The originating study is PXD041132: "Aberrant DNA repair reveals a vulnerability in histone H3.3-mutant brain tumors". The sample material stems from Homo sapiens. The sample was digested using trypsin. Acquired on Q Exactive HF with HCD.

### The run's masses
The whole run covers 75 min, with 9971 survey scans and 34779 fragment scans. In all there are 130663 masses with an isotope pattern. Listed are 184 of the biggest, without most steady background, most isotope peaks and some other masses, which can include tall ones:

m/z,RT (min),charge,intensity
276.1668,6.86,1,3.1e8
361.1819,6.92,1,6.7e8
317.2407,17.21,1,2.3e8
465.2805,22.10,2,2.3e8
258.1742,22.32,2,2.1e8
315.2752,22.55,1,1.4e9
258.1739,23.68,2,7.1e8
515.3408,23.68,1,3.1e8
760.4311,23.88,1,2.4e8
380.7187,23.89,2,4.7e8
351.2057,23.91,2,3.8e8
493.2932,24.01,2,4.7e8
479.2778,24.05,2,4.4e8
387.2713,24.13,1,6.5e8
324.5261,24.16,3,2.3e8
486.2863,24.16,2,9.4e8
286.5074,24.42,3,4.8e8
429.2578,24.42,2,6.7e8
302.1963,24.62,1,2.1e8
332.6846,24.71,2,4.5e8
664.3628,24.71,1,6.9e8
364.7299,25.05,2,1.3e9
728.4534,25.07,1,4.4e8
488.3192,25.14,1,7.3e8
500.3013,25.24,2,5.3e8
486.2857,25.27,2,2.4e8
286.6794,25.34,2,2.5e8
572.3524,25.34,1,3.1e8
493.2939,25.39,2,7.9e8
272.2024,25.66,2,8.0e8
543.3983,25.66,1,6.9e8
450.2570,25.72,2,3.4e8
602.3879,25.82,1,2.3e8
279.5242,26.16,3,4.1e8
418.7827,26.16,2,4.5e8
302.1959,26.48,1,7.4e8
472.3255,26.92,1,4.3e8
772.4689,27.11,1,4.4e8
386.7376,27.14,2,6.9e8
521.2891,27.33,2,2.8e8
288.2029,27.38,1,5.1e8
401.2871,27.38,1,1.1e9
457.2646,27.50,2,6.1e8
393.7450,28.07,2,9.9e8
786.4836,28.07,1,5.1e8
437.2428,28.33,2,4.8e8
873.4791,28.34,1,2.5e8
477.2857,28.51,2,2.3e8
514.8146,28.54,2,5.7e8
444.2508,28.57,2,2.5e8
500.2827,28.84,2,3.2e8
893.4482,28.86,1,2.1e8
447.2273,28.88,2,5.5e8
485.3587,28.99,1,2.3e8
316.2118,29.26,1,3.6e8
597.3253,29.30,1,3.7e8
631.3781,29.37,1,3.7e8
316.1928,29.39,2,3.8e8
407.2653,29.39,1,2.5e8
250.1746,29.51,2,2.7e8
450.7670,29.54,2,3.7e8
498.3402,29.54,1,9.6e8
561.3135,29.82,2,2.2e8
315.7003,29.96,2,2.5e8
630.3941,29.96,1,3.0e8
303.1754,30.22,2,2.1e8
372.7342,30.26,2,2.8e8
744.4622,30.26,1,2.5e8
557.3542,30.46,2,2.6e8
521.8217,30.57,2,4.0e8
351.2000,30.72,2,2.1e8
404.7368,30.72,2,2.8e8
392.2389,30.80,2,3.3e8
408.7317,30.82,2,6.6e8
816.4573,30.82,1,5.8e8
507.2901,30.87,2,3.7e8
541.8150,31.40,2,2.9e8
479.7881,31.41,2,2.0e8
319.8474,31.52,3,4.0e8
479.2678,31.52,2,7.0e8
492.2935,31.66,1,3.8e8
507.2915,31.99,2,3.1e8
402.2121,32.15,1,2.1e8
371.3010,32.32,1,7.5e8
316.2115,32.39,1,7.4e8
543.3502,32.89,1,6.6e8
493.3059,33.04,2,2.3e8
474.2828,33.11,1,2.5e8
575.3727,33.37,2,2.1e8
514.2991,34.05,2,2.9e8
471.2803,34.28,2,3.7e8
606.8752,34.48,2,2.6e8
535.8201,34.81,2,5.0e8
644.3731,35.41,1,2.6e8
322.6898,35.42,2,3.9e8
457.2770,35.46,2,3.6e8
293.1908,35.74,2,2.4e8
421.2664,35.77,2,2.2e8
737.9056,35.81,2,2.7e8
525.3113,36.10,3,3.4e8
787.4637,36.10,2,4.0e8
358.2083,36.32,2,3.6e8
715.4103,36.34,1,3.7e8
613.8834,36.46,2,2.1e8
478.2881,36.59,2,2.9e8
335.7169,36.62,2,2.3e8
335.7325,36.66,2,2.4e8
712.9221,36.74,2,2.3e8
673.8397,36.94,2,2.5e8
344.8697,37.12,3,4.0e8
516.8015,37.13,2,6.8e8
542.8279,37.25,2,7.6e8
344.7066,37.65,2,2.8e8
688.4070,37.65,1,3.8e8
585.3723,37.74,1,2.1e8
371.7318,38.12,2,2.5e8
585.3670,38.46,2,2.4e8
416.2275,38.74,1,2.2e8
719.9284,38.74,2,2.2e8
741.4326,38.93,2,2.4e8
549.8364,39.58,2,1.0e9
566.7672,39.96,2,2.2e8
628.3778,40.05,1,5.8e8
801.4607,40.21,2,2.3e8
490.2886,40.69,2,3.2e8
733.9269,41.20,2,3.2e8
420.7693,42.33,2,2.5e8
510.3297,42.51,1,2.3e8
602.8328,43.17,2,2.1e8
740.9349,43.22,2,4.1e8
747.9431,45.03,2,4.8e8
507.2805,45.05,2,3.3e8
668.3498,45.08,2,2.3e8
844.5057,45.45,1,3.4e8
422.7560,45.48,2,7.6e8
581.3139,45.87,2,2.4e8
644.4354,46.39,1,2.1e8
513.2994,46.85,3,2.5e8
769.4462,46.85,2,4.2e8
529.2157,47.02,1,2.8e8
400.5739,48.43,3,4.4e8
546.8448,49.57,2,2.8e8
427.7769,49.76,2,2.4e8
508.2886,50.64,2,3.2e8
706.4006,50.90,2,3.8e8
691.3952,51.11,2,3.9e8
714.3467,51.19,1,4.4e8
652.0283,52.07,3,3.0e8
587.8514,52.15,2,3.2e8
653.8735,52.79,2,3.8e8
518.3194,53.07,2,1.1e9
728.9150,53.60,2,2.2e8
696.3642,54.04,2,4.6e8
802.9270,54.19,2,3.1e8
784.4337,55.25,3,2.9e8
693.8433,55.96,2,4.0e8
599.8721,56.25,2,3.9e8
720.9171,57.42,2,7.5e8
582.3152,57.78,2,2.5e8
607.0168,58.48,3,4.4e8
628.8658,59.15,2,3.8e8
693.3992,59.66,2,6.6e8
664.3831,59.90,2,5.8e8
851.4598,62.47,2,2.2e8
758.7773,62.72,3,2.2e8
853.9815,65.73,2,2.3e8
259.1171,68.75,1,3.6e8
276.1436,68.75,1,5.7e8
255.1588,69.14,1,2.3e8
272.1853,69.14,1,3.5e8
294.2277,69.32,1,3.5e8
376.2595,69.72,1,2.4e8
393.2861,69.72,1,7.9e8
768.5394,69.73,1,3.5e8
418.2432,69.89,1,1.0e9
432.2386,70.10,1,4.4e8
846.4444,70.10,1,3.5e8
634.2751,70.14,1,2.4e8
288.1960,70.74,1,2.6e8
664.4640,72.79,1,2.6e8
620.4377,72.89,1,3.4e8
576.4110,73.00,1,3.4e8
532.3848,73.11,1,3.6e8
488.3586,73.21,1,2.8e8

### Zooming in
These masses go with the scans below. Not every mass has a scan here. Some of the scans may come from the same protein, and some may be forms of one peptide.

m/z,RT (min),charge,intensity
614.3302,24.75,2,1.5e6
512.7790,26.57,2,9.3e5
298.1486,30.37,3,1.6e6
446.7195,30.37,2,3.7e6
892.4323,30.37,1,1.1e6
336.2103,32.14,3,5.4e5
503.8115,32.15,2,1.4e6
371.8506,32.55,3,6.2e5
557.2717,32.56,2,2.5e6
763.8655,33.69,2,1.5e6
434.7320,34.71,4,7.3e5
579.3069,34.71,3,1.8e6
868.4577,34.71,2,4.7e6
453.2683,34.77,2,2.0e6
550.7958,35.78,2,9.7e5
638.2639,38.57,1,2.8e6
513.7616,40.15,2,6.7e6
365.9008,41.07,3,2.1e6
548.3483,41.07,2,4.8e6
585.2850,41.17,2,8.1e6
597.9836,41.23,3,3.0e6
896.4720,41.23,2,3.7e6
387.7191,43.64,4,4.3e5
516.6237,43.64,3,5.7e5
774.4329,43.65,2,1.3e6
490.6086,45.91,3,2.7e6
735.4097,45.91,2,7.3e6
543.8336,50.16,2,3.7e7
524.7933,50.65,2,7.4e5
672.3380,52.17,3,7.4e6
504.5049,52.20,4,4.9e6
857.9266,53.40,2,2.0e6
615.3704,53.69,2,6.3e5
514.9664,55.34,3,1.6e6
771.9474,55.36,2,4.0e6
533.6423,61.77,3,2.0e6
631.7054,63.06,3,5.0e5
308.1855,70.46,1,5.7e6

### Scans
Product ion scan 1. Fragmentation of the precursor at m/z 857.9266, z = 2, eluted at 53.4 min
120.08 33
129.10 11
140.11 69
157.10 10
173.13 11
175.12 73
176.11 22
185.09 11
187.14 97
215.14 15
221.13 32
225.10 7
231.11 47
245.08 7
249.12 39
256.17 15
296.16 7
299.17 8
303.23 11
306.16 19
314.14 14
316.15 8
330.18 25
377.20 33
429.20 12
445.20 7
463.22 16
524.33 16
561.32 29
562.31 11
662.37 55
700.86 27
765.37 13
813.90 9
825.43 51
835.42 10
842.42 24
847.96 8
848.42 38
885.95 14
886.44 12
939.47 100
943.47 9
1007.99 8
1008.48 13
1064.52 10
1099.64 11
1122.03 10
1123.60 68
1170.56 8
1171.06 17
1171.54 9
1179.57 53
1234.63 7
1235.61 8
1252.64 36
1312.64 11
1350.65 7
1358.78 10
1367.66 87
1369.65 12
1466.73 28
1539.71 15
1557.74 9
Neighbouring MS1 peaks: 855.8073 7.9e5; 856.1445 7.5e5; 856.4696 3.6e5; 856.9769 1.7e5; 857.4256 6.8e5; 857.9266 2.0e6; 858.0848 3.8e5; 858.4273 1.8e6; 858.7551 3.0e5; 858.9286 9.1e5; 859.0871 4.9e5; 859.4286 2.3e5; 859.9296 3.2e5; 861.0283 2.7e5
Likeliest peptide: FTVDEK[Propionyl]NYTK[Propionyl]AMR (90%)
Source protein: Acireductone dioxygenase (ADI1, Q9BV57)
Assignments: y7 = 939.47, y10 = 1367.66, y1 = 175.12, y8 = 1123.60, y5 = 662.37, y6 = 825.43, b2-H2O = 231.11, b2 = 249.12, y9 = 1252.64, imm(F) = 120.08, y3 = 377.20, a2 = 221.13, y4 = 561.32, y11 = 1466.73, b3-H2O = 330.18, y2 = 306.16, b4 = 463.22, int. K[Propionyl]A = 256.17, int. DEK[Propionyl] = 429.20, y8^2+ = 562.31, y9-NH3 = 1235.61, int. K[Propionyl]N = 299.17, int. TVD = 316.15, int. TVDE = 445.20, y10-NH3 = 1350.65, y9-H2O = 1234.63, int. DE = 245.08

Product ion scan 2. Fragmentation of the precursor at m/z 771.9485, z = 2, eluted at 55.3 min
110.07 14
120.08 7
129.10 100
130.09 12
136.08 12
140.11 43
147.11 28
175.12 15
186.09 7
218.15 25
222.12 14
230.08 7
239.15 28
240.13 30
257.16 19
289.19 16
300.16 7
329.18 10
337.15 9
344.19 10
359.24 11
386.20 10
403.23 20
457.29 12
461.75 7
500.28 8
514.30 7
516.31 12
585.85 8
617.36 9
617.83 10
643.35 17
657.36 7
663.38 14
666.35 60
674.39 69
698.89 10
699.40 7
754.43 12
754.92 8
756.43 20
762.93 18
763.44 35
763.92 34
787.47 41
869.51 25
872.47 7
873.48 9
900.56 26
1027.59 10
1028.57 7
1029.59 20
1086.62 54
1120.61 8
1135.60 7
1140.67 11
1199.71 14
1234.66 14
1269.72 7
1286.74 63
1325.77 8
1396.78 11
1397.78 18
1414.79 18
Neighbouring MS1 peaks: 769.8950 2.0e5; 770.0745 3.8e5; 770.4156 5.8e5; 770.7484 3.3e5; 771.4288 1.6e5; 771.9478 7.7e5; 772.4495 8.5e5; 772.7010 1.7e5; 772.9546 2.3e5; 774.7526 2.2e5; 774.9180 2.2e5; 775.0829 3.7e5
Likeliest peptide: KQSLGELIGTLNAAK (99%)
Source protein: Triosephosphate isomerase (TPI1, P60174)
Assignments: y1-H2O = 129.10, y7 = 674.39, y13 = 1286.74, y11 = 1086.62, y8 = 787.47, precursor-NH3^2+ = 763.44, b2-NH3 = 240.13, b2-H2O = 239.15, y1 = 147.11, y9 = 900.56, y2 = 218.15, b8 = 869.51, y4 = 403.23, b7 = 756.43, y10 = 1029.59, b2 = 257.16, y14-NH3 = 1397.78, y14 = 1414.79, precursor-H2O^2+ = 762.93, b6 = 643.35, y3 = 289.19, y12 = 1199.71, b13^2+ = 663.38, y1-NH3 = 130.09, y5 = 516.31, b11 = 1140.67, b14 = 1396.78, b3 = 344.19, y7-NH3^2+ = 329.18, b14^2+ = 698.89, y4-NH3 = 386.20, b10 = 1027.59, y6 = 617.36, int. LGE = 300.16, int. NA = 186.09, y13-NH3 = 1269.72, y7-NH3 = 657.36, b5 = 514.30

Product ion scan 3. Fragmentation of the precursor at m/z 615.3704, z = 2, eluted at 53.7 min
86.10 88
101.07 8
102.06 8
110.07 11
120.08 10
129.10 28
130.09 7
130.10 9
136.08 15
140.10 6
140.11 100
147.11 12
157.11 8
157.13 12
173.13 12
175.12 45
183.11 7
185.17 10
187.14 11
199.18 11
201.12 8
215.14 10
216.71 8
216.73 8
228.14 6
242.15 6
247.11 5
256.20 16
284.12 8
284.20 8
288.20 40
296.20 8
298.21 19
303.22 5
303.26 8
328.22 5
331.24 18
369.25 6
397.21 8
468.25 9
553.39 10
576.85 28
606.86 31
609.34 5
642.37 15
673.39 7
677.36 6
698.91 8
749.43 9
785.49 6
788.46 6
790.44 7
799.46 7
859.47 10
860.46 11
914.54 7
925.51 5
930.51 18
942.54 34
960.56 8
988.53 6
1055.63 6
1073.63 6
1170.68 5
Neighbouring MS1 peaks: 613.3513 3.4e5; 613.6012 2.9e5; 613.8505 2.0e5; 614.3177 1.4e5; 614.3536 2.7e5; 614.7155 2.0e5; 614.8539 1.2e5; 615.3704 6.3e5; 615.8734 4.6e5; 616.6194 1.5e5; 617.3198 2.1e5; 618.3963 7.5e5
Likeliest peptide: RLAVLPYELR (98%)
Source protein: RNA-binding protein NOB1 (NOB1, Q9ULX3)
Assignments: imm(L/I) = 86.10, y1 = 175.12, y2 = 288.20, b8 = 942.54, precursor-NH3^2+ = 606.86, imm(Y) = 136.08, b5 = 553.39, imm(E) = 102.06, y8 = 960.56, y1-H2O = 157.11, int. LAV = 284.20, y6 = 790.44, y9 = 1073.63, y5 = 677.36, b9 = 1055.63, b8-NH3 = 925.51

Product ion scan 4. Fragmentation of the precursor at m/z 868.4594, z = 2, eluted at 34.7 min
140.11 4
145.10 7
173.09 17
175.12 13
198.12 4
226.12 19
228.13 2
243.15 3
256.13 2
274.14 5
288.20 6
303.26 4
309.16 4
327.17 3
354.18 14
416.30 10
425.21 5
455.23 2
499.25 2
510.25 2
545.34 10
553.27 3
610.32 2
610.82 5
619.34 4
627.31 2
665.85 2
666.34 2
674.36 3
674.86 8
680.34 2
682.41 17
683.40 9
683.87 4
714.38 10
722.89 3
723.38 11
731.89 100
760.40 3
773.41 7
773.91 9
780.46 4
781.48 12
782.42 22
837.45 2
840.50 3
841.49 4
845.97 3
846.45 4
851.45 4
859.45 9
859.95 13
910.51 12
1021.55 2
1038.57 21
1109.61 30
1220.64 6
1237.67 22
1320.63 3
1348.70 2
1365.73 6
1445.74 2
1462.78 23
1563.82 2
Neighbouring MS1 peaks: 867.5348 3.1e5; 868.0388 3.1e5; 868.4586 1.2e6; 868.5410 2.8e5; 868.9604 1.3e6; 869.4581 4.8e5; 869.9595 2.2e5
Likeliest peptide: TATPQQAQEVHEKLR (99%)
Source protein: Triosephosphate isomerase (TPI1, P60174)
Assignments: y12^2+ = 731.89, y9 = 1109.61, y12 = 1462.78, y13^2+ = 782.42, y10 = 1237.67, y8 = 1038.57, int. PQ = 226.12, y5 = 682.41, b2 = 173.09, int. PQQ = 354.18, precursor-NH3^2+ = 859.95, y1 = 175.12, y7 = 910.51, y6 = 781.48, y12-NH3^2+ = 723.38, y4 = 545.34, y3 = 416.30, precursor-H2O^2+ = 859.45, y13-NH3^2+ = 773.91, y11-NH3^2+ = 674.86, a2 = 145.10, y13-H2O^2+ = 773.41, y2 = 288.20, y11 = 1365.73, y10-NH3 = 1220.64, b3 = 274.14, y10-NH3^2+ = 610.82, int. PQQA = 425.21, y10^2+ = 619.34, int. TPQ-H2O = 309.16, int. PQ-CO = 198.12, y11-H2O^2+ = 674.36, int. PQQAQ = 553.27, b12 = 1320.63, int. TPQ = 327.17, y12-H2O^2+ = 722.89, y8-NH3 = 1021.55, y11-NH3 = 1348.70, int. TPQQ = 455.23, b6 = 627.31, b3-H2O = 256.13, b7-H2O = 680.34, y13 = 1563.82, b5 = 499.25

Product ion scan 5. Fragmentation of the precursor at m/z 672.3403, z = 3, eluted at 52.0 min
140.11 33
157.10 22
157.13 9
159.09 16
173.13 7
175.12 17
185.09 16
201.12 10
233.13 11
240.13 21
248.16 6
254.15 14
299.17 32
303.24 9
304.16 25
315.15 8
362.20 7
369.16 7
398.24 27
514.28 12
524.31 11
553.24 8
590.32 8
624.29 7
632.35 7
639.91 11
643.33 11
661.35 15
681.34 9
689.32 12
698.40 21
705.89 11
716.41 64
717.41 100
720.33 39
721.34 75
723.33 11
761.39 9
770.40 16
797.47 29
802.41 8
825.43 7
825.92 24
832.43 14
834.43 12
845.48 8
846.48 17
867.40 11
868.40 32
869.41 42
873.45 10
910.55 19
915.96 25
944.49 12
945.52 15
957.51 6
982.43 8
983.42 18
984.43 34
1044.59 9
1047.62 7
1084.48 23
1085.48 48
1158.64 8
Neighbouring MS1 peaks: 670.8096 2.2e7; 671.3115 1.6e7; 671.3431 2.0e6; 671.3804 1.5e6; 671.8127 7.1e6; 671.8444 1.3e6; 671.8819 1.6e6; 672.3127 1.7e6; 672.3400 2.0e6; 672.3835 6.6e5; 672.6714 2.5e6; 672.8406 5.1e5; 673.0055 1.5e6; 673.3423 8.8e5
Likeliest peptide: SPYQEFTDHLVK[Propionyl]THTR (90%)
Source protein: Small ribosomal subunit protein uS5 (RPS2, P15880)
Assignments: y6 = 797.47, y14^2+ = 915.96, y13-NH3^2+ = 825.92, a2 = 157.10, y5 = 698.40, y7 = 910.55, y1 = 175.12, b2 = 185.09, y12^2+ = 770.40, y13^2+ = 834.43, y4 = 514.28, y15^3+ = 643.33, y8^2+ = 524.31, y11^2+ = 705.89, y12-H2O^2+ = 761.39, b9^2+ = 553.24, y10^2+ = 632.35, y13-H2O^2+ = 825.43, y8 = 1047.62

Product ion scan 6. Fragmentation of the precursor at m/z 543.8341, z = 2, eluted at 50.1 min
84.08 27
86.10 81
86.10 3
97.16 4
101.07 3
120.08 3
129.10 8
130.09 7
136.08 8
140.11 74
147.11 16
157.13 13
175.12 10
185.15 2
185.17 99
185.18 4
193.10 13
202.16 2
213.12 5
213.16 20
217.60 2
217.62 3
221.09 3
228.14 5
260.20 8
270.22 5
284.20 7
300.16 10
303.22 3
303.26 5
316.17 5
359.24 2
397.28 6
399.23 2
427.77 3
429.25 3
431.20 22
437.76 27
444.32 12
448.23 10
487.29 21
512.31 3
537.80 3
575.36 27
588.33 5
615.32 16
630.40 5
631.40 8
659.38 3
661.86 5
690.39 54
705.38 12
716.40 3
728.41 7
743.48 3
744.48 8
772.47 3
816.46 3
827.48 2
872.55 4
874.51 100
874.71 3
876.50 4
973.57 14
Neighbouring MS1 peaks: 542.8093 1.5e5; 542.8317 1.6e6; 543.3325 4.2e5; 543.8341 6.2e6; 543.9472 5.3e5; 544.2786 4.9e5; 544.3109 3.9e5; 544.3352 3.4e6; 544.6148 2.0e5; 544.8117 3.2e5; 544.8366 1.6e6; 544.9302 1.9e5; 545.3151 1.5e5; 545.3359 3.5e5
Likeliest peptide: LVK[Propionyl]DMK[Propionyl]IK (90%)
Source protein: Small ribosomal subunit protein uS5 (RPS2, P15880)
Assignments: y6 = 874.51, a2 = 185.17, imm(L/I) = 86.10, y5 = 690.39, y4 = 575.36, y6^2+ = 437.76, imm(K-NH3) = 84.08, int. K[Propionyl]DM = 431.20, y7^2+ = 487.29, b2 = 213.16, int. K[Propionyl]DMK[Propionyl] = 615.32, y1 = 147.11, y7 = 973.57, y3 = 444.32, int. K[Propionyl]D = 300.16, y2 = 260.20, y1-H2O = 129.10, int. VK[Propionyl] = 284.20, y1-NH3 = 130.09, b3 = 397.28, int. MK[Propionyl] = 316.17, int. MK[Propionyl]I = 429.25, b4 = 512.31, b6 = 827.48, int. VK[Propionyl]D = 399.23

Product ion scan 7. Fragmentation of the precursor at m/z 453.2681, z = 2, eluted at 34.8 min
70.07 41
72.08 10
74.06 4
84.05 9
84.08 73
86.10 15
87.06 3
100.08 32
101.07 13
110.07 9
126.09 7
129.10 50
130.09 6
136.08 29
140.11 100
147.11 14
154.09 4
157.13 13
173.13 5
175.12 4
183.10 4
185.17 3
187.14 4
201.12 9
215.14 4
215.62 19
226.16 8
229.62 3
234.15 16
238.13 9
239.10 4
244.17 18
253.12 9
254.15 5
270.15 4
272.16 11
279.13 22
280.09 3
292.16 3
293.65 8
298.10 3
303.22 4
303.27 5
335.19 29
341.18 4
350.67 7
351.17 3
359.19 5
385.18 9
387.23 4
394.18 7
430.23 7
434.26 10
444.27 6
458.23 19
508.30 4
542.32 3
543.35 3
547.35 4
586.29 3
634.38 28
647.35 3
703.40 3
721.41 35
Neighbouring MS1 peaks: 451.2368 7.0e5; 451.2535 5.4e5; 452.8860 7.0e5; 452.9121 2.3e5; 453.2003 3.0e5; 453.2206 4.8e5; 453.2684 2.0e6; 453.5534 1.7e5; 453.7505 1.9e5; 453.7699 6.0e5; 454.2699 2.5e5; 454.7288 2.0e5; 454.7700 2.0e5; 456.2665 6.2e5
Likeliest peptide: K[Propionyl]SSLVTSK (85%) / [Propionyl]-KSSLVTSK (5%)
Source protein: Alpha-endosulfine (ENSA, O43768)
Assignments (best match): imm(K-NH3) = 84.08, y1-H2O = 129.10, y7 = 721.41, y3 = 335.19, y6 = 634.38, a2 = 244.17, y2 = 234.15, imm(L/I) = 86.10, y1 = 147.11, a1 = 157.13, b2 = 272.16, imm(V) = 72.08, y4 = 434.26, y1-NH3 = 130.09, b3 = 359.19, b2-H2O = 254.15, imm(T) = 74.06, y5 = 547.35, b3-H2O = 341.18, int. SSLV = 387.23, y7-H2O = 703.40

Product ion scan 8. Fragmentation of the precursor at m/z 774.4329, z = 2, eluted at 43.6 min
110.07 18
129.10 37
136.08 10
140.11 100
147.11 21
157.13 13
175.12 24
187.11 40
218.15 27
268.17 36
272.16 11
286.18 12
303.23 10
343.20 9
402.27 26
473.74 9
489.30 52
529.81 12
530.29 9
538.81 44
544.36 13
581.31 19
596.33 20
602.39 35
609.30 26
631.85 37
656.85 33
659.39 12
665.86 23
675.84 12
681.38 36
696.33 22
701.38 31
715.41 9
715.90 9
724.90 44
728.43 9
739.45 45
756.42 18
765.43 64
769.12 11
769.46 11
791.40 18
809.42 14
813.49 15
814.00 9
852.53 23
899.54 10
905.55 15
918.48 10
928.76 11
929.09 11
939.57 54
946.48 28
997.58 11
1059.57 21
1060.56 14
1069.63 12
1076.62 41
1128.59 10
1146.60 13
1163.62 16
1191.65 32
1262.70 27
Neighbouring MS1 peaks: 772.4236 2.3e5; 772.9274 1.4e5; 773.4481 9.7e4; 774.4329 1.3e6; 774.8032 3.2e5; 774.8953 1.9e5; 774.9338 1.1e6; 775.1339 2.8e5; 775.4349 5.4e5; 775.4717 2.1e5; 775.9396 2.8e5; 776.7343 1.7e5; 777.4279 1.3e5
Likeliest peptide: VSVADHSLHLSK[Propionyl]AK (90%)
Source protein: Peroxiredoxin-4 (PRDX4, Q13162)
Assignments: precursor-H2O^2+ = 765.43, y8 = 939.57, y4 = 489.30, y6 = 739.45, y13^2+ = 724.90, y9^2+ = 538.81, y9 = 1076.62, b2 = 187.11, y1-H2O = 129.10, y11^2+ = 631.85, y12^2+ = 681.38, b3-H2O = 268.17, y5 = 602.39, b12-H2O^2+ = 656.85, y10 = 1191.65, b13^2+ = 701.38, b9 = 946.48, y11 = 1262.70, y2 = 218.15, b6 = 609.30, y3 = 402.27, y7 = 852.53, b12^2+ = 665.86, b7 = 696.33, y1 = 147.11, b10 = 1059.57, y10^2+ = 596.33, a6 = 581.31, imm(H) = 110.07, b8-H2O = 791.40, b8 = 809.42, b11 = 1146.60, b3 = 286.18, y9-H2O^2+ = 529.81, int. SK[Propionyl] = 272.16, b11-H2O = 1128.59, a9 = 918.48, b9^2+ = 473.74, y13-H2O^2+ = 715.90, int. SK[Propionyl]A = 343.20

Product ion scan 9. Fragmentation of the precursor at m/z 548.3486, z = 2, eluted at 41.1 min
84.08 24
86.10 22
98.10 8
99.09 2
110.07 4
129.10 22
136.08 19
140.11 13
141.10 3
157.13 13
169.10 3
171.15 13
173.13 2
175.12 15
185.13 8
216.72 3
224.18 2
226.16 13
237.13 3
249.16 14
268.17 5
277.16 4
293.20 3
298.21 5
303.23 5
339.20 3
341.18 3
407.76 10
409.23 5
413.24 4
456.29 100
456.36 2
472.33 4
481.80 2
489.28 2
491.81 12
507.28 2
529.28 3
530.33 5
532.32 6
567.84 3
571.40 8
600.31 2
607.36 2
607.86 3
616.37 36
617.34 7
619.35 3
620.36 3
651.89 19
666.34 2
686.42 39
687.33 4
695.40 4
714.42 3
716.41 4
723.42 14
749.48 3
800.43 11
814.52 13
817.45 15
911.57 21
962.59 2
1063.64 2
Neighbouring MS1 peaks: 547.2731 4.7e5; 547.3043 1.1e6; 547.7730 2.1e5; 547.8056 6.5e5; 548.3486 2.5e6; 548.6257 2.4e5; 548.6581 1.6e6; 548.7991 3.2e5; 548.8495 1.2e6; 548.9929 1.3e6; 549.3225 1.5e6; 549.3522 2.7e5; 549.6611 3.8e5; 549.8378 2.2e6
Likeliest peptide: LAPKDVK[Propionyl]IR (90%)
Source protein: Alpha-centractin (ACTR1A, P61163)
Assignments: y7^2+ = 456.29, y5 = 686.42, imm(K-NH3) = 84.08, imm(L/I) = 86.10, y7 = 911.57, y1 = 175.12, a2 = 157.13, y6 = 814.52, int. PK = 226.16, y8^2+ = 491.81, y6^2+ = 407.76, y4 = 571.40, b2 = 185.13, int. K[Propionyl]I = 298.21, y3 = 472.33, int. AP = 169.10, int. PKD = 341.18, int. AP-CO = 141.10

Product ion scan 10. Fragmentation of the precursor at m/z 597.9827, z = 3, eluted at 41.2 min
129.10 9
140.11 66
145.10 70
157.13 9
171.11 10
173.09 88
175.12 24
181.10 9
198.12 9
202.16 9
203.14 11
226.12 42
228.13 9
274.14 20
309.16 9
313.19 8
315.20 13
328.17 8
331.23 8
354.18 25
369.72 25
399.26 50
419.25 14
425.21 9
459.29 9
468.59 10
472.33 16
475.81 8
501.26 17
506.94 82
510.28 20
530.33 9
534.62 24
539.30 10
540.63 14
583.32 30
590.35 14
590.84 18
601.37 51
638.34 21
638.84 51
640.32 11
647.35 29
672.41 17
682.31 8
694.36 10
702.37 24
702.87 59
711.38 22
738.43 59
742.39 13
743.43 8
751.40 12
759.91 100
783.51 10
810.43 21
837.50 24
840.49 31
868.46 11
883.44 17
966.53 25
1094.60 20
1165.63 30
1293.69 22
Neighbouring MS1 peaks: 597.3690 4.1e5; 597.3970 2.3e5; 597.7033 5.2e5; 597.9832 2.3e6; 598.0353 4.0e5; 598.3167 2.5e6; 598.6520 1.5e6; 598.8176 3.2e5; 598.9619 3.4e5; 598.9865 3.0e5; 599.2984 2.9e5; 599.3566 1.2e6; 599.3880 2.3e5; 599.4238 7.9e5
Against scan 4, this peptide measures about 56.02 Da heavier. Recurring here: scan 4's b2, b3 and y1. Shifted by that mass: that scan's y3 to 472.33, y4 to 601.37, y5 to 738.43, y6 to 837.50, y7 to 966.53.
Likeliest peptide: TATPQQAQEVHEK[Propionyl]LR (90%)
Source protein: Triosephosphate isomerase (TPI1, P60174)
Assignments: y12^2+ = 759.91, b2 = 173.09, y12^3+ = 506.94, a2 = 145.10, y5 = 738.43, y11-NH3^2+ = 702.87, y10-NH3^2+ = 638.84, y4 = 601.37, int. PQ = 226.12, y9 = 1165.63, y9^2+ = 583.32, y10^2+ = 647.35, y7 = 966.53, y5^2+ = 369.72, int. PQQ = 354.18, y1 = 175.12, y11-H2O^2+ = 702.37, y6 = 837.50, y11^2+ = 711.38, y10 = 1293.69, y10-H2O^2+ = 638.34, y13^2+ = 810.43, y8 = 1094.60, b3 = 274.14, y3 = 472.33, y13^3+ = 540.63, y6^2+ = 419.25, y12-NH3^2+ = 751.40, int. PQ-CO = 198.12, int. QQA = 328.17

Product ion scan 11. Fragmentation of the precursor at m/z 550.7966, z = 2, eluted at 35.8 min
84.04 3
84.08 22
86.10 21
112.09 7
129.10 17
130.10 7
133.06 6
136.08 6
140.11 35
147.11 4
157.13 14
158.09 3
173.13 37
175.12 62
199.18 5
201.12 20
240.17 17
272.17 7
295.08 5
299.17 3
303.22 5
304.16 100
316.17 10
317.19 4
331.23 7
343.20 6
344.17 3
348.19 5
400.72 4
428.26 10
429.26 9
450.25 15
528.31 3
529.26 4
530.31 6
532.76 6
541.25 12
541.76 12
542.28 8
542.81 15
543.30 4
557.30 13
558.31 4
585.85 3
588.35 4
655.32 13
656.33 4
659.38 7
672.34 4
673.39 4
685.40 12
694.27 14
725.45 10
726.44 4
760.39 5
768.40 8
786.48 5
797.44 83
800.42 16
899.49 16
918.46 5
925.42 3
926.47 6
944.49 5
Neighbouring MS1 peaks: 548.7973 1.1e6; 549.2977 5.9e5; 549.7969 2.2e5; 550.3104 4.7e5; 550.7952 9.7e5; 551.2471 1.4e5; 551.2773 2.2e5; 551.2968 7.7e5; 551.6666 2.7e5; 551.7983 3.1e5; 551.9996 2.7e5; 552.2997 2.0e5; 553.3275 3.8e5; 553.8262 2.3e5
Likeliest peptide: K[Propionyl]MLPRDER (80%) / something else (20%)
Source protein: Reticulocalbin-1 (RCN1, Q15293), if the peptide is right
Assignments: y2 = 304.16, b6 = 797.44, y1 = 175.12, imm(L/I) = 86.10, a1 = 157.13, y5-NH3 = 655.32, b2 = 316.17, b3 = 429.26, y6-NH3 = 768.40, precursor-NH3^2+ = 542.28, imm(R-NH3) = 112.09, y5 = 672.34, y1-NH3 = 158.09, imm(E-H2O) = 84.04

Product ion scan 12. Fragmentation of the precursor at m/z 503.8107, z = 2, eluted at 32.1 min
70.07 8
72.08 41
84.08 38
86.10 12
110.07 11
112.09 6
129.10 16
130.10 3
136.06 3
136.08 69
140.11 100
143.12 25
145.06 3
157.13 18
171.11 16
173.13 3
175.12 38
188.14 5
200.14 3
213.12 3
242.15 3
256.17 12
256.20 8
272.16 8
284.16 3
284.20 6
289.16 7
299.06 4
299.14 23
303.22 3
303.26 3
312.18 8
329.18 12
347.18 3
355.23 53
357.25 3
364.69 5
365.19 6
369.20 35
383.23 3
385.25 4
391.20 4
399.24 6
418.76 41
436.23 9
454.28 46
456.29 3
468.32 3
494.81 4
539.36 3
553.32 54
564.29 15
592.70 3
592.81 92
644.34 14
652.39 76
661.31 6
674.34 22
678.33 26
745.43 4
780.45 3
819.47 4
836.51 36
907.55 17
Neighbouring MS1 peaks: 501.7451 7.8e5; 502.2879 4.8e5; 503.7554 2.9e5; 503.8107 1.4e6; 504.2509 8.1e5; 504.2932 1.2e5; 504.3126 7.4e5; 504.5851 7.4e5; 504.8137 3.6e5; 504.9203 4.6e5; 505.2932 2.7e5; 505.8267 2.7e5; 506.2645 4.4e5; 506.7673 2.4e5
Likeliest peptide: VAK[Propionyl]VK[Propionyl]GHR (90%)
Source protein: Protein ARK2N (ARK2N, Q96B23)
Assignments: y5 = 652.39, y4 = 553.32, b3 = 355.23, y7^2+ = 454.28, imm(V) = 72.08, y6^2+ = 418.76, y1 = 175.12, y6 = 836.51, y3 = 369.20, a2 = 143.12, y7 = 907.55, b2 = 171.11, int. AK[Propionyl] = 256.17, imm(H) = 110.07, int. K[Propionyl]V-CO = 256.20, y2 = 312.18, int. K[Propionyl]V = 284.20, imm(R-NH3) = 112.09, precursor-H2O^2+ = 494.81, int. K[Propionyl]VK[Propionyl] = 468.32, int. K[Propionyl]G = 242.15

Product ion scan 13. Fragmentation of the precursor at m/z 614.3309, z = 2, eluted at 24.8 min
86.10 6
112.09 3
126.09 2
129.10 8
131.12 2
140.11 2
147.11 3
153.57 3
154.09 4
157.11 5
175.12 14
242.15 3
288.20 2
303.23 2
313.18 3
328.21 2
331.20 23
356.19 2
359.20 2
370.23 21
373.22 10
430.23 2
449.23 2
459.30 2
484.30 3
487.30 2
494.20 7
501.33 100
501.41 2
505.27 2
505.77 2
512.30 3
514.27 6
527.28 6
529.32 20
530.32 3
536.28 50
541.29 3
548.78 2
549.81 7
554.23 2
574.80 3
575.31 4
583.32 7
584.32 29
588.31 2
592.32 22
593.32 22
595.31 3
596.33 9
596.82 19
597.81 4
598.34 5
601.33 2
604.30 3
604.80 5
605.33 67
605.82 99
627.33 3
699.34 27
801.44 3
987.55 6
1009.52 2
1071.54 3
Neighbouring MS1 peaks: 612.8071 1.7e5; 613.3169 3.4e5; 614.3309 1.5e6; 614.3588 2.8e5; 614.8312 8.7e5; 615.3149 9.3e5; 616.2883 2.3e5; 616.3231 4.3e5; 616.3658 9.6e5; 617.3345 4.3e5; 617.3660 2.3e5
Likeliest peptide: EK[Propionyl]NRDRPTR (90%)
Source protein: Spliceosome-associated protein CWC15 homolog (CWC15, Q9P013)
Assignments: precursor-NH3^2+ = 605.82, precursor-H2O^2+ = 605.33, b4 = 584.32, b5 = 699.34, y4 = 529.32, y1 = 175.12, y3 = 373.22, y8^2+ = 549.81, b8^2+ = 527.28, y1-H2O = 157.11, y4-NH3 = 512.30, imm(R-NH3) = 112.09, y8-NH3^2+ = 541.29, y7-NH3^2+ = 449.23, y3-NH3 = 356.19

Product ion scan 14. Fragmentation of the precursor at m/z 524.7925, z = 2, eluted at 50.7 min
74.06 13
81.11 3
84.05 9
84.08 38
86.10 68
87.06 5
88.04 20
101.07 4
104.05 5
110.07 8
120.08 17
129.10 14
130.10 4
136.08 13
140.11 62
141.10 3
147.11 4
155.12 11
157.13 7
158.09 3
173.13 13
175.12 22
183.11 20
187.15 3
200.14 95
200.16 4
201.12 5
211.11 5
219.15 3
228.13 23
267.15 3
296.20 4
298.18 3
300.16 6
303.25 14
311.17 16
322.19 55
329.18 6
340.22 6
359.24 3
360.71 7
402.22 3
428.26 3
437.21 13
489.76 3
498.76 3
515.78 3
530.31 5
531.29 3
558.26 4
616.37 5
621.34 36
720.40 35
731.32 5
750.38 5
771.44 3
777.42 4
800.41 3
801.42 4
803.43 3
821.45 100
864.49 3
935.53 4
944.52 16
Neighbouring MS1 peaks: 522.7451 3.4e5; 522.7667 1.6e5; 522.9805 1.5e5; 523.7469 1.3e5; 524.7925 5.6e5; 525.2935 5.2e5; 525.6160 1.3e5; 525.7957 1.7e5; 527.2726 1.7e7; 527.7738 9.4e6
Likeliest peptide: NLTVK[Propionyl]DFR (90%)
Source protein: Nuclear transcription factor Y subunit gamma (NFYC, Q13952)
Assignments: y6 = 821.45, a2 = 200.14, imm(L/I) = 86.10, y2 = 322.19, y4 = 621.34, y5 = 720.40, b2 = 228.13, y1 = 175.12, imm(D) = 88.04, int. TV-H2O = 183.11, imm(F) = 120.08, y4^2+ = 311.17, int. TV-CO = 173.13, imm(T) = 74.06, y3 = 437.21, y5^2+ = 360.71, int. K[Propionyl]D = 300.16, b3 = 329.18, int. TV = 201.12, b2-NH3 = 211.11, a1 = 87.06, b5-NH3^2+ = 298.18, y6-H2O^2+ = 402.22, y1-NH3 = 158.09, precursor-H2O^2+ = 515.78

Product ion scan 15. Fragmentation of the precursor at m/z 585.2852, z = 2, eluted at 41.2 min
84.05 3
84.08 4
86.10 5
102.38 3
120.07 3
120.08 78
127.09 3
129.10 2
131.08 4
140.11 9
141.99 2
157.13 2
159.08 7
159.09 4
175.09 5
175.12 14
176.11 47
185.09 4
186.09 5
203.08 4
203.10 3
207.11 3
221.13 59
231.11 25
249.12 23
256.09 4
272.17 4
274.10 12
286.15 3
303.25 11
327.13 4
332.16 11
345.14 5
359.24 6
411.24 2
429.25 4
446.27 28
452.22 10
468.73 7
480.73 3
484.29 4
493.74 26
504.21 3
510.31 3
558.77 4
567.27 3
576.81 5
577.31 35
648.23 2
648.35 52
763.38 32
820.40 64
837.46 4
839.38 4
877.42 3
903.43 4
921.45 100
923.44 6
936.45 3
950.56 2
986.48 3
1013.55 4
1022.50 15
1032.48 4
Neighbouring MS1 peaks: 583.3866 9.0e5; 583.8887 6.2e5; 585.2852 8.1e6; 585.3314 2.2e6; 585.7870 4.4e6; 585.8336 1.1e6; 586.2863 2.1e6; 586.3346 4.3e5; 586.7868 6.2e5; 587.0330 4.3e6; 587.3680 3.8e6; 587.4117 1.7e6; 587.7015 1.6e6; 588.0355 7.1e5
Likeliest peptide: FTTGDAMSK[Propionyl]R (90%)
Source protein: Coactosin-like protein (COTL1, Q14019)
Assignments: y8 = 921.45, imm(F) = 120.08, y7 = 820.40, a2 = 221.13, y5 = 648.35, y4 = 577.31, y6 = 763.38, y3 = 446.27, b2-H2O = 231.11, b2 = 249.12, y9 = 1022.50, y1 = 175.12, int. TGD = 274.10, b3-H2O = 332.16, y8-H2O^2+ = 452.22, int. TG = 159.08, y2 = 359.24, int. TGDA = 345.14, int. AM-CO = 175.09, int. AM = 203.08, y3-NH3 = 429.25, int. TT-H2O = 185.09, y8-H2O = 903.43, int. TGD-H2O = 256.09, int. TG-CO = 131.08, int. TT = 203.10, b5-H2O = 504.21

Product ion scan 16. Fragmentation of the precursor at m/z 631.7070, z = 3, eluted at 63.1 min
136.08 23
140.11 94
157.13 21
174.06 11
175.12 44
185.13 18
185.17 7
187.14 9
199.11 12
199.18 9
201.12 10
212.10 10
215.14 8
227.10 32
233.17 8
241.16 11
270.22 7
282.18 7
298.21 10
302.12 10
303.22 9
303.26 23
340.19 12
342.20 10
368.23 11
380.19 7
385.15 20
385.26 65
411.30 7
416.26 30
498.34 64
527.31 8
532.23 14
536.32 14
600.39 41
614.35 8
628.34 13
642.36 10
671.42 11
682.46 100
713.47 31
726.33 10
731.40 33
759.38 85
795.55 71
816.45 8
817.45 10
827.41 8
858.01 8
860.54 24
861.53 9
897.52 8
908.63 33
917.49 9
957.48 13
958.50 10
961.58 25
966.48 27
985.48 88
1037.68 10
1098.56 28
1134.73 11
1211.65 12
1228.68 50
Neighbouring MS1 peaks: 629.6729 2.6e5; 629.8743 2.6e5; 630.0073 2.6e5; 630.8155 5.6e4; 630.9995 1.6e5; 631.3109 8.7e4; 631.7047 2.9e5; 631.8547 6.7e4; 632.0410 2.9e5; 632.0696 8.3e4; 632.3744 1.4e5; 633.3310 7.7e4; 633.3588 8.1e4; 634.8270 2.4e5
Likeliest peptide: VTVRDGMPELLK[Propionyl]LPLR (90%)
Source protein: Aprataxin (APTX, Q7Z2E3)
Assignments: y5 = 682.46, b9 = 985.48, b7 = 759.38, y6 = 795.55, y3 = 385.26, y4 = 498.34, y1 = 175.12, y7 = 908.63, int. PE = 227.10, b10 = 1098.56, b6 = 628.34, b11 = 1211.65, int. PE-CO = 199.11, int. PEL = 340.19, y9 = 1134.73, y3-NH3 = 368.23, y8 = 1037.68, int. LK[Propionyl] = 298.21, b2 = 201.12, y15^2+ = 897.52, b3-H2O = 282.18, int. LLK[Propionyl] = 411.30, int. LK[Propionyl]-CO = 270.22, b7^2+ = 380.19

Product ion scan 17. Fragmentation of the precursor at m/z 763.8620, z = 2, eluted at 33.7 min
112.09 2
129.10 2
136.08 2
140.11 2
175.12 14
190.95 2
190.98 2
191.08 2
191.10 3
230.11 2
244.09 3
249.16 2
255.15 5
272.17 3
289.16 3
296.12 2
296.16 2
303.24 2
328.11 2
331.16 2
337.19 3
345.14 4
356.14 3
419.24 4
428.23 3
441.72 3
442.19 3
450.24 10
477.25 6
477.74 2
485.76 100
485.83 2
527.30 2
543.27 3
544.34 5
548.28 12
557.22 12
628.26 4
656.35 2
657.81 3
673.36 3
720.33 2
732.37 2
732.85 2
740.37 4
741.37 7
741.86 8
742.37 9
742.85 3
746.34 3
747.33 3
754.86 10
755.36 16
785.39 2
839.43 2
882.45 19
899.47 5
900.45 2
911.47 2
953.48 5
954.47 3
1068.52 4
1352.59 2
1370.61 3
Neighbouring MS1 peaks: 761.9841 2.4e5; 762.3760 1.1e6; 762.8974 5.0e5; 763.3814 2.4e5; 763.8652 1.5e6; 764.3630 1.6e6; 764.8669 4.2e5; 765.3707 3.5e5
Likeliest peptide: [Gln->pyro-Glu]-QTTQDAPEEVRNR (99%)
Source protein: Spliceosome-associated protein CWC15 homolog (CWC15, Q9P013)
Assignments: y8^2+ = 485.76, y7-NH3 = 882.45, precursor-NH3^2+ = 755.36, y1 = 175.12, b5 = 557.22, y7^2+ = 450.24, precursor-H2O^2+ = 754.86, y8-NH3^2+ = 477.25, y7 = 899.47, y4 = 544.34, y8-NH3 = 953.48, y9-NH3 = 1068.52, b6 = 628.26, int. TQD = 345.14, y7-NH3^2+ = 441.72, y9^2+ = 543.27, y3-NH3 = 428.23, y2 = 289.16, int. QD = 244.09, int. PEE = 356.14, b4 = 442.19, y5 = 673.36, y11^2+ = 657.81, y6-NH3 = 785.39, int. TTQ = 331.16, imm(R-NH3) = 112.09, b12 = 1352.59, y4-NH3 = 527.30, int. TQ = 230.11, b3-H2O = 296.12, y5-NH3 = 656.35

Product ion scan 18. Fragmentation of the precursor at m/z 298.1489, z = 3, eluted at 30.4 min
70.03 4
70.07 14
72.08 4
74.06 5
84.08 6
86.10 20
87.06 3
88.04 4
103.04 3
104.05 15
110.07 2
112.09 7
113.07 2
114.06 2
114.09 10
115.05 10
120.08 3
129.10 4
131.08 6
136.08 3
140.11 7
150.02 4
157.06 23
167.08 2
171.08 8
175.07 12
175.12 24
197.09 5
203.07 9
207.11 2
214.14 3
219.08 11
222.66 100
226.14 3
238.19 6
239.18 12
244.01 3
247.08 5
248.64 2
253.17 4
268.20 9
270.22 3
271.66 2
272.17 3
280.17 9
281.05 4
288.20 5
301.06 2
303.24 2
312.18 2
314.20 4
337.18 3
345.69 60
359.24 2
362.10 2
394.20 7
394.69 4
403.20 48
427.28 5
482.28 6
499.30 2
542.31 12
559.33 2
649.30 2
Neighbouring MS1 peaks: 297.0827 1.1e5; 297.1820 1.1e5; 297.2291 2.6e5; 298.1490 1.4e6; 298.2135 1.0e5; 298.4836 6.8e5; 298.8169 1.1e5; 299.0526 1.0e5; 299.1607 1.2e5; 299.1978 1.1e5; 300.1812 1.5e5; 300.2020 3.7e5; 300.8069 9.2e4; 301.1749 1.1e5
Likeliest peptide: SDMDLRR (99%)
Source protein: Alpha-centractin (ACTR1A, P61163) (or a close relative)
Assignments: y3^2+ = 222.66, y5^2+ = 345.69, y6^2+ = 403.20, y1 = 175.12, imm(L/I) = 86.10, imm(M) = 104.05, a2 = 175.07, y4-NH3 = 542.31, int. DM-CO = 219.08, y4^2+ = 280.17, b2 = 203.07, imm(R-NH3) = 112.09, y6-H2O^2+ = 394.20, y3-NH3 = 427.28, int. DM = 247.08, y2-NH3 = 314.20, imm(D) = 88.04, y6-NH3^2+ = 394.69, y5-NH3^2+ = 337.18, y3-NH3^2+ = 214.14, y4 = 559.33, int. DMD = 362.10, y4-NH3^2+ = 271.66

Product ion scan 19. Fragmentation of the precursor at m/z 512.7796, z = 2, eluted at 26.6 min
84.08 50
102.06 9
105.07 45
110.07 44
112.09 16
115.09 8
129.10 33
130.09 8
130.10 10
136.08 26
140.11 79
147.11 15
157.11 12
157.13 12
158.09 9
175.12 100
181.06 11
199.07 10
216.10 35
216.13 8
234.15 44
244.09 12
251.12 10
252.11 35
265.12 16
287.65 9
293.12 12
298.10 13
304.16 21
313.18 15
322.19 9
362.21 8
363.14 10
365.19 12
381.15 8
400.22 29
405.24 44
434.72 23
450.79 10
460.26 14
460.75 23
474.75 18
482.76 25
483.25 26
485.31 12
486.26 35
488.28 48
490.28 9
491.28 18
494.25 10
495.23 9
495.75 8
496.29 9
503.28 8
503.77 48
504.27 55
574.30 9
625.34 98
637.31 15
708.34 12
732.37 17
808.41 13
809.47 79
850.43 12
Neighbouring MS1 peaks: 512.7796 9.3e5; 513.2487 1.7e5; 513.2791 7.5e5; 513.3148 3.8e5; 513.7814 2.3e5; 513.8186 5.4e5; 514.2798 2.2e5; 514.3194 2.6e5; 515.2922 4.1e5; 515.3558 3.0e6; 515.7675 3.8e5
Likeliest peptide: SQK[Propionyl]HK[Propionyl]ER (90%)
Source protein: Protein ARK2N (ARK2N, Q96B23)
Assignments: y1 = 175.12, y4 = 625.34, y5 = 809.47, precursor-NH3^2+ = 504.27, precursor-H2O^2+ = 503.77, y3 = 488.28, y5^2+ = 405.24, imm(H) = 110.07, b2 = 216.10, b3 = 400.22, y6-NH3^2+ = 460.75, y2 = 304.16, imm(R-NH3) = 112.09, y4^2+ = 313.18, y6-H2O^2+ = 460.26, y1-H2O = 157.11, b2-NH3 = 199.07, imm(E) = 102.06, int. K[Propionyl]H = 322.19, y1-NH3 = 158.09

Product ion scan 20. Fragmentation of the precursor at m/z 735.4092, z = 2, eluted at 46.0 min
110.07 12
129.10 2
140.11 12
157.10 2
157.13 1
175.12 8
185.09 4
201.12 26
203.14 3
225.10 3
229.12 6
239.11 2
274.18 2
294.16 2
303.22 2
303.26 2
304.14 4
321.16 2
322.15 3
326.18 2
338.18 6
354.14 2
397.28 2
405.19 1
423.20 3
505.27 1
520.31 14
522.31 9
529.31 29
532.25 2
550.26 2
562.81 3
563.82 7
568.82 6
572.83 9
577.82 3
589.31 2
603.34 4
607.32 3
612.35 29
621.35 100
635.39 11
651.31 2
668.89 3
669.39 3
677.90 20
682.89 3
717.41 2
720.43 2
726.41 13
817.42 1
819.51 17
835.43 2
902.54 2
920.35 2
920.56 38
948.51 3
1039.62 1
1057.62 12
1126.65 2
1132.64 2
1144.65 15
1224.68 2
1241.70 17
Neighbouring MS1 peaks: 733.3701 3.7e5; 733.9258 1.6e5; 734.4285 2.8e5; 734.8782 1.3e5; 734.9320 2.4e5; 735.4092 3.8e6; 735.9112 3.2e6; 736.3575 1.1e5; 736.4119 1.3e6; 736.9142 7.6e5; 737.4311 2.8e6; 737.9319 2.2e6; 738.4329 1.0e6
Likeliest peptide: DLPSHTK[Propionyl]IK[Propionyl]YR (90%)
Source protein: Spliceosome-associated protein CWC15 homolog (CWC15, Q9P013)
Assignments: y9^2+ = 621.35, y6 = 920.56, y9-H2O^2+ = 612.35, y7^2+ = 529.31, a2 = 201.12, y10^2+ = 677.90, y5 = 819.51, y9 = 1241.70, y8 = 1144.65, y7-H2O^2+ = 520.31, precursor-H2O^2+ = 726.41, y7 = 1057.62, imm(H) = 110.07, y4 = 635.39, y3 = 522.31, y8^2+ = 572.83, y1 = 175.12, y8-H2O^2+ = 563.82, y2 = 338.18, b2 = 229.12, int. PSH-H2O = 304.14, int. PS = 185.09, int. PSH = 322.15, y10-NH3^2+ = 669.39, y10-H2O^2+ = 668.89, b8 = 948.51, int. PSHTK[Propionyl] = 607.32, int. PSHT = 423.20, int. SH = 225.10, int. PS-CO = 157.10, y6-H2O = 902.54, y8-H2O = 1126.65, y2-NH3 = 321.16, b5 = 550.26, int. HT = 239.11, b5-H2O = 532.25, b9 = 1132.64, b7 = 835.43, b6 = 651.31, y9-NH3 = 1224.68, b3 = 326.18, b7-H2O = 817.42, y7-H2O = 1039.62

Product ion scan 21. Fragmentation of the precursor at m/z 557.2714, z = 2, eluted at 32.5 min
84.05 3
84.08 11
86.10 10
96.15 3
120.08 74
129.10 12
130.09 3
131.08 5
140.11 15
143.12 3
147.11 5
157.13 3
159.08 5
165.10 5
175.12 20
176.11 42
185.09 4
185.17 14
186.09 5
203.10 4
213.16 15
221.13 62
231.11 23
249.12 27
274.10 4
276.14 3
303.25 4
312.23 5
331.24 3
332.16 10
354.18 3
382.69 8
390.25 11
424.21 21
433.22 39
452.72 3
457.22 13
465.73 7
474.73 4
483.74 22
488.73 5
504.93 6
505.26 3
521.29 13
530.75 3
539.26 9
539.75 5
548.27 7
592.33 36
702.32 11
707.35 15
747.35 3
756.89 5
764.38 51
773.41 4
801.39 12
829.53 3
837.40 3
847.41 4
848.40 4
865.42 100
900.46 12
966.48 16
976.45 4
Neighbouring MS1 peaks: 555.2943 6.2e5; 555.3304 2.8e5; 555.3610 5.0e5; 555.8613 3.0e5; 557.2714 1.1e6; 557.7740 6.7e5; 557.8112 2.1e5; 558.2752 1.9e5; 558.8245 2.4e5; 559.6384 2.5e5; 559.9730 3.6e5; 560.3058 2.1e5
Compared with scan 15, the neutral mass is about 56.03 Da lighter. Recurring here: scan 15's b2 and y1. Moved by the same mass: scan 15's y3 to 390.25, y4 to 521.29, y5 to 592.33, y6 to 707.35, y7 to 764.38.
Likeliest peptide: FTTGDAMSKR (99%)
Source protein: Coactosin-like protein (COTL1, Q14019)
Assignments: y8 = 865.42, imm(F) = 120.08, a2 = 221.13, y7 = 764.38, y8^2+ = 433.22, y5 = 592.33, b2 = 249.12, b2-H2O = 231.11, y9^2+ = 483.74, y8-H2O^2+ = 424.21, y1 = 175.12, y9 = 966.48, y6 = 707.35, y4 = 521.29, imm(K-NH3) = 84.08, y3 = 390.25, b3-H2O = 332.16, y7^2+ = 382.69, precursor-H2O^2+ = 548.27, int. TG = 159.08, int. TG-CO = 131.08, y8-H2O = 847.41, int. TGD = 274.10, int. TT-H2O = 185.09, y8-NH3 = 848.40, y9-H2O^2+ = 474.73, int. TT = 203.10, y6^2+ = 354.18, y7-NH3 = 747.35

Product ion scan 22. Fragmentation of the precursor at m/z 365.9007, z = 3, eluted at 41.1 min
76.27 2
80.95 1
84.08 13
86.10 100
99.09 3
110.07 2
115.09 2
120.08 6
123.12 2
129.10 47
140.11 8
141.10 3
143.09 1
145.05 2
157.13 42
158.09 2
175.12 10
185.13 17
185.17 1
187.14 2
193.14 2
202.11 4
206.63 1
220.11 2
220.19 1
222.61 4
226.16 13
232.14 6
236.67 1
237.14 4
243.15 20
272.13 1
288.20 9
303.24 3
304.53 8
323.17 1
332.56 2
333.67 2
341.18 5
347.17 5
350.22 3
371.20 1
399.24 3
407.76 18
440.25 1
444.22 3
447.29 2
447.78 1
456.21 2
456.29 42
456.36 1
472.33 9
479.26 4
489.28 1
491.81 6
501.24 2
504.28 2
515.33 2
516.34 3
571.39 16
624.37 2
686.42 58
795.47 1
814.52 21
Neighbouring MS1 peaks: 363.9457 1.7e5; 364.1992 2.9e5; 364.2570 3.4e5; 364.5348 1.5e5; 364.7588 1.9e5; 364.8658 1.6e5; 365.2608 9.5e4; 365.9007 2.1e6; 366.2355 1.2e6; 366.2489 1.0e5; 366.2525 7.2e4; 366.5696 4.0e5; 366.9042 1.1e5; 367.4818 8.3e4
Same neutral mass as scan 9, in a different charge state and at about the same time. Recurring here: scan 9's y1, y3, y4, y5, y6, y6^2+, y7^2+ and y8^2+.
Likeliest peptide: LAPKDVK[Propionyl]IR (90%)
Source protein: Alpha-centractin (ACTR1A, P61163)
Assignments: imm(L/I) = 86.10, y5 = 686.42, y7^2+ = 456.29, a2 = 157.13, y6 = 814.52, y6^2+ = 407.76, b2 = 185.13, y4 = 571.39, int. PK = 226.16, imm(K-NH3) = 84.08, y1 = 175.12, y3 = 472.33, y2 = 288.20, y7^3+ = 304.53, y8^2+ = 491.81, int. PKD = 341.18, b6 = 624.37, y1-NH3 = 158.09, y7-H2O^2+ = 447.29, int. PKDV = 440.25, y7-NH3^2+ = 447.78, y3^2+ = 236.67

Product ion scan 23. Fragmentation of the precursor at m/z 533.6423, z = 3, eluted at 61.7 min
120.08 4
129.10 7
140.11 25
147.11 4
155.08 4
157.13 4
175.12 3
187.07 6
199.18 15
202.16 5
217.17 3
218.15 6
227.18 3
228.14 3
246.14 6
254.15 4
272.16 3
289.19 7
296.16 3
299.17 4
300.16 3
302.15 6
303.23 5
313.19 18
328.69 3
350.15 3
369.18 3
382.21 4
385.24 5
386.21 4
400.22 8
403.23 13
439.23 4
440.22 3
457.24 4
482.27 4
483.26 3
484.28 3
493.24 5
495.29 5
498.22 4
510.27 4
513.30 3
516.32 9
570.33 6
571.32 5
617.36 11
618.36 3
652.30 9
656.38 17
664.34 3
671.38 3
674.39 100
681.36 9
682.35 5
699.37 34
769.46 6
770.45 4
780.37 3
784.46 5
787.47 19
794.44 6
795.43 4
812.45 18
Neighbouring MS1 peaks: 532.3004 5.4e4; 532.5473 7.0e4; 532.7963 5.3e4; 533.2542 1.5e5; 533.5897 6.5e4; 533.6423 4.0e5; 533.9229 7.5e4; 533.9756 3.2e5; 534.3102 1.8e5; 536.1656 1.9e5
Likeliest peptide: [Propionyl]-KQSLGELIGTLNAAK (50%) / K[Propionyl]QSLGELIGTLNAAK (40%)
Source protein: Triosephosphate isomerase (TPI1, P60174)
Assignments (best match): y7 = 674.39, b6 = 699.37, y8 = 787.47, b2 = 313.19, b7 = 812.45, y7-H2O = 656.38, int. LI-CO = 199.18, y4 = 403.23, y6 = 617.36, b6-H2O = 681.36, y5 = 516.32, b3 = 400.22, y3 = 289.19, y1-H2O = 129.10, y8-H2O = 769.46, int. GE = 187.07, b5 = 570.33, y2 = 218.15, b7-H2O = 794.44, a7 = 784.46, y8-H2O^2+ = 385.24, b4-H2O = 495.29, b7-NH3 = 795.43, y1 = 147.11, y4-NH3 = 386.21, a1 = 157.13, b3-H2O = 382.21, int. LNA = 299.17, y3-NH3 = 272.16, int. LI = 227.18, y7-H2O^2+ = 328.69, int. LN = 228.14, int. LGE = 300.16, b4 = 513.30, b2-NH3 = 296.16

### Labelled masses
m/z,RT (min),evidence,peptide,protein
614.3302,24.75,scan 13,EK[Propionyl]NRDRPTR,CWC15
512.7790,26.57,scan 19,SQK[Propionyl]HK[Propionyl]ER,ARK2N
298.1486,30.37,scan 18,SDMDLRR,ACTR1A (or a close relative)
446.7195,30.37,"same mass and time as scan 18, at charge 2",SDMDLRR,ACTR1A (or a close relative)
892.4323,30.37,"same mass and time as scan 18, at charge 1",SDMDLRR,ACTR1A (or a close relative)
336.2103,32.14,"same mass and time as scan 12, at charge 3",VAK[Propionyl]VK[Propionyl]GHR,ARK2N
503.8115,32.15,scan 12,VAK[Propionyl]VK[Propionyl]GHR,ARK2N
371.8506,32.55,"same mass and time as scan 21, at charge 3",FTTGDAMSKR,COTL1
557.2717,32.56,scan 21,FTTGDAMSKR,COTL1
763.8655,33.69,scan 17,[Gln->pyro-Glu]-QTTQDAPEEVRNR,CWC15
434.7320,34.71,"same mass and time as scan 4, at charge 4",TATPQQAQEVHEKLR,TPI1
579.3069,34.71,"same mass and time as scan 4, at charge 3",TATPQQAQEVHEKLR,TPI1
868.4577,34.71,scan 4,TATPQQAQEVHEKLR,TPI1
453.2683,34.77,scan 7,K[Propionyl]SSLVTSK (site uncertain),ENSA
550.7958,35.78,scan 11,K[Propionyl]MLPRDER (uncertain),"RCN1, if the peptide is right"
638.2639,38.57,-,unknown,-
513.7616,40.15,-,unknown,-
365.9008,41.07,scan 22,LAPKDVK[Propionyl]IR,ACTR1A
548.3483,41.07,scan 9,LAPKDVK[Propionyl]IR,ACTR1A
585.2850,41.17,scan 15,FTTGDAMSK[Propionyl]R,COTL1
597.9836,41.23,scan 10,TATPQQAQEVHEK[Propionyl]LR,TPI1
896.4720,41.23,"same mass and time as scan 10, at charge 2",TATPQQAQEVHEK[Propionyl]LR,TPI1
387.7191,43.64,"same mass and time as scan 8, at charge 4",VSVADHSLHLSK[Propionyl]AK,PRDX4
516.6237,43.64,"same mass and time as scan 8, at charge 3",VSVADHSLHLSK[Propionyl]AK,PRDX4
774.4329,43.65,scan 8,VSVADHSLHLSK[Propionyl]AK,PRDX4
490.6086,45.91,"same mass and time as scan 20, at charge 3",DLPSHTK[Propionyl]IK[Propionyl]YR,CWC15
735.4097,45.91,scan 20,DLPSHTK[Propionyl]IK[Propionyl]YR,CWC15
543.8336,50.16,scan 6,LVK[Propionyl]DMK[Propionyl]IK,RPS2
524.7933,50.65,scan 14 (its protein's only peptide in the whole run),NLTVK[Propionyl]DFR,NFYC (rests on one peptide)
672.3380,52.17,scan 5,SPYQEFTDHLVK[Propionyl]THTR,RPS2
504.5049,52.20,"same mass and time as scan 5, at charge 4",SPYQEFTDHLVK[Propionyl]THTR,RPS2
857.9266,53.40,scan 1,FTVDEK[Propionyl]NYTK[Propionyl]AMR,ADI1
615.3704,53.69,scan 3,RLAVLPYELR,NOB1
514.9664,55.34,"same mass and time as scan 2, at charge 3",KQSLGELIGTLNAAK,TPI1
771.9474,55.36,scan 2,KQSLGELIGTLNAAK,TPI1
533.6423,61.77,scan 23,[Propionyl]-KQSLGELIGTLNAAK (site uncertain),TPI1
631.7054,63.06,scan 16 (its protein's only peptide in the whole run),VTVRDGMPELLK[Propionyl]LPLR,APTX (rests on one peptide)
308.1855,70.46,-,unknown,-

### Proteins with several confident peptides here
- Scans 2, 4, 10 and 23: 2 peptides of Triosephosphate isomerase (TPI1, P60174). These scans cover residues 19-33 and 176-190 of its 249 residues.
- Scans 5 and 6: 2 peptides of Small ribosomal subunit protein uS5 (RPS2, P15880). These scans cover residues 69-76 and 264-279 of its 293 residues.
- Scans 9, 18 and 22: 2 peptides of Alpha-centractin (ACTR1A, P61163). These scans cover residues 286-292 and 321-329 of its 376 residues. 1 of the peptides could also come from a close relative.
- Scans 12 and 19: 2 peptides of Protein ARK2N (ARK2N, Q96B23). These scans cover residues 168-182 of its 404 residues.
- Scans 13, 17 and 20: 3 peptides of Spliceosome-associated protein CWC15 homolog (CWC15, Q9P013). These scans cover residues 34-57 and 73-81 of its 229 residues.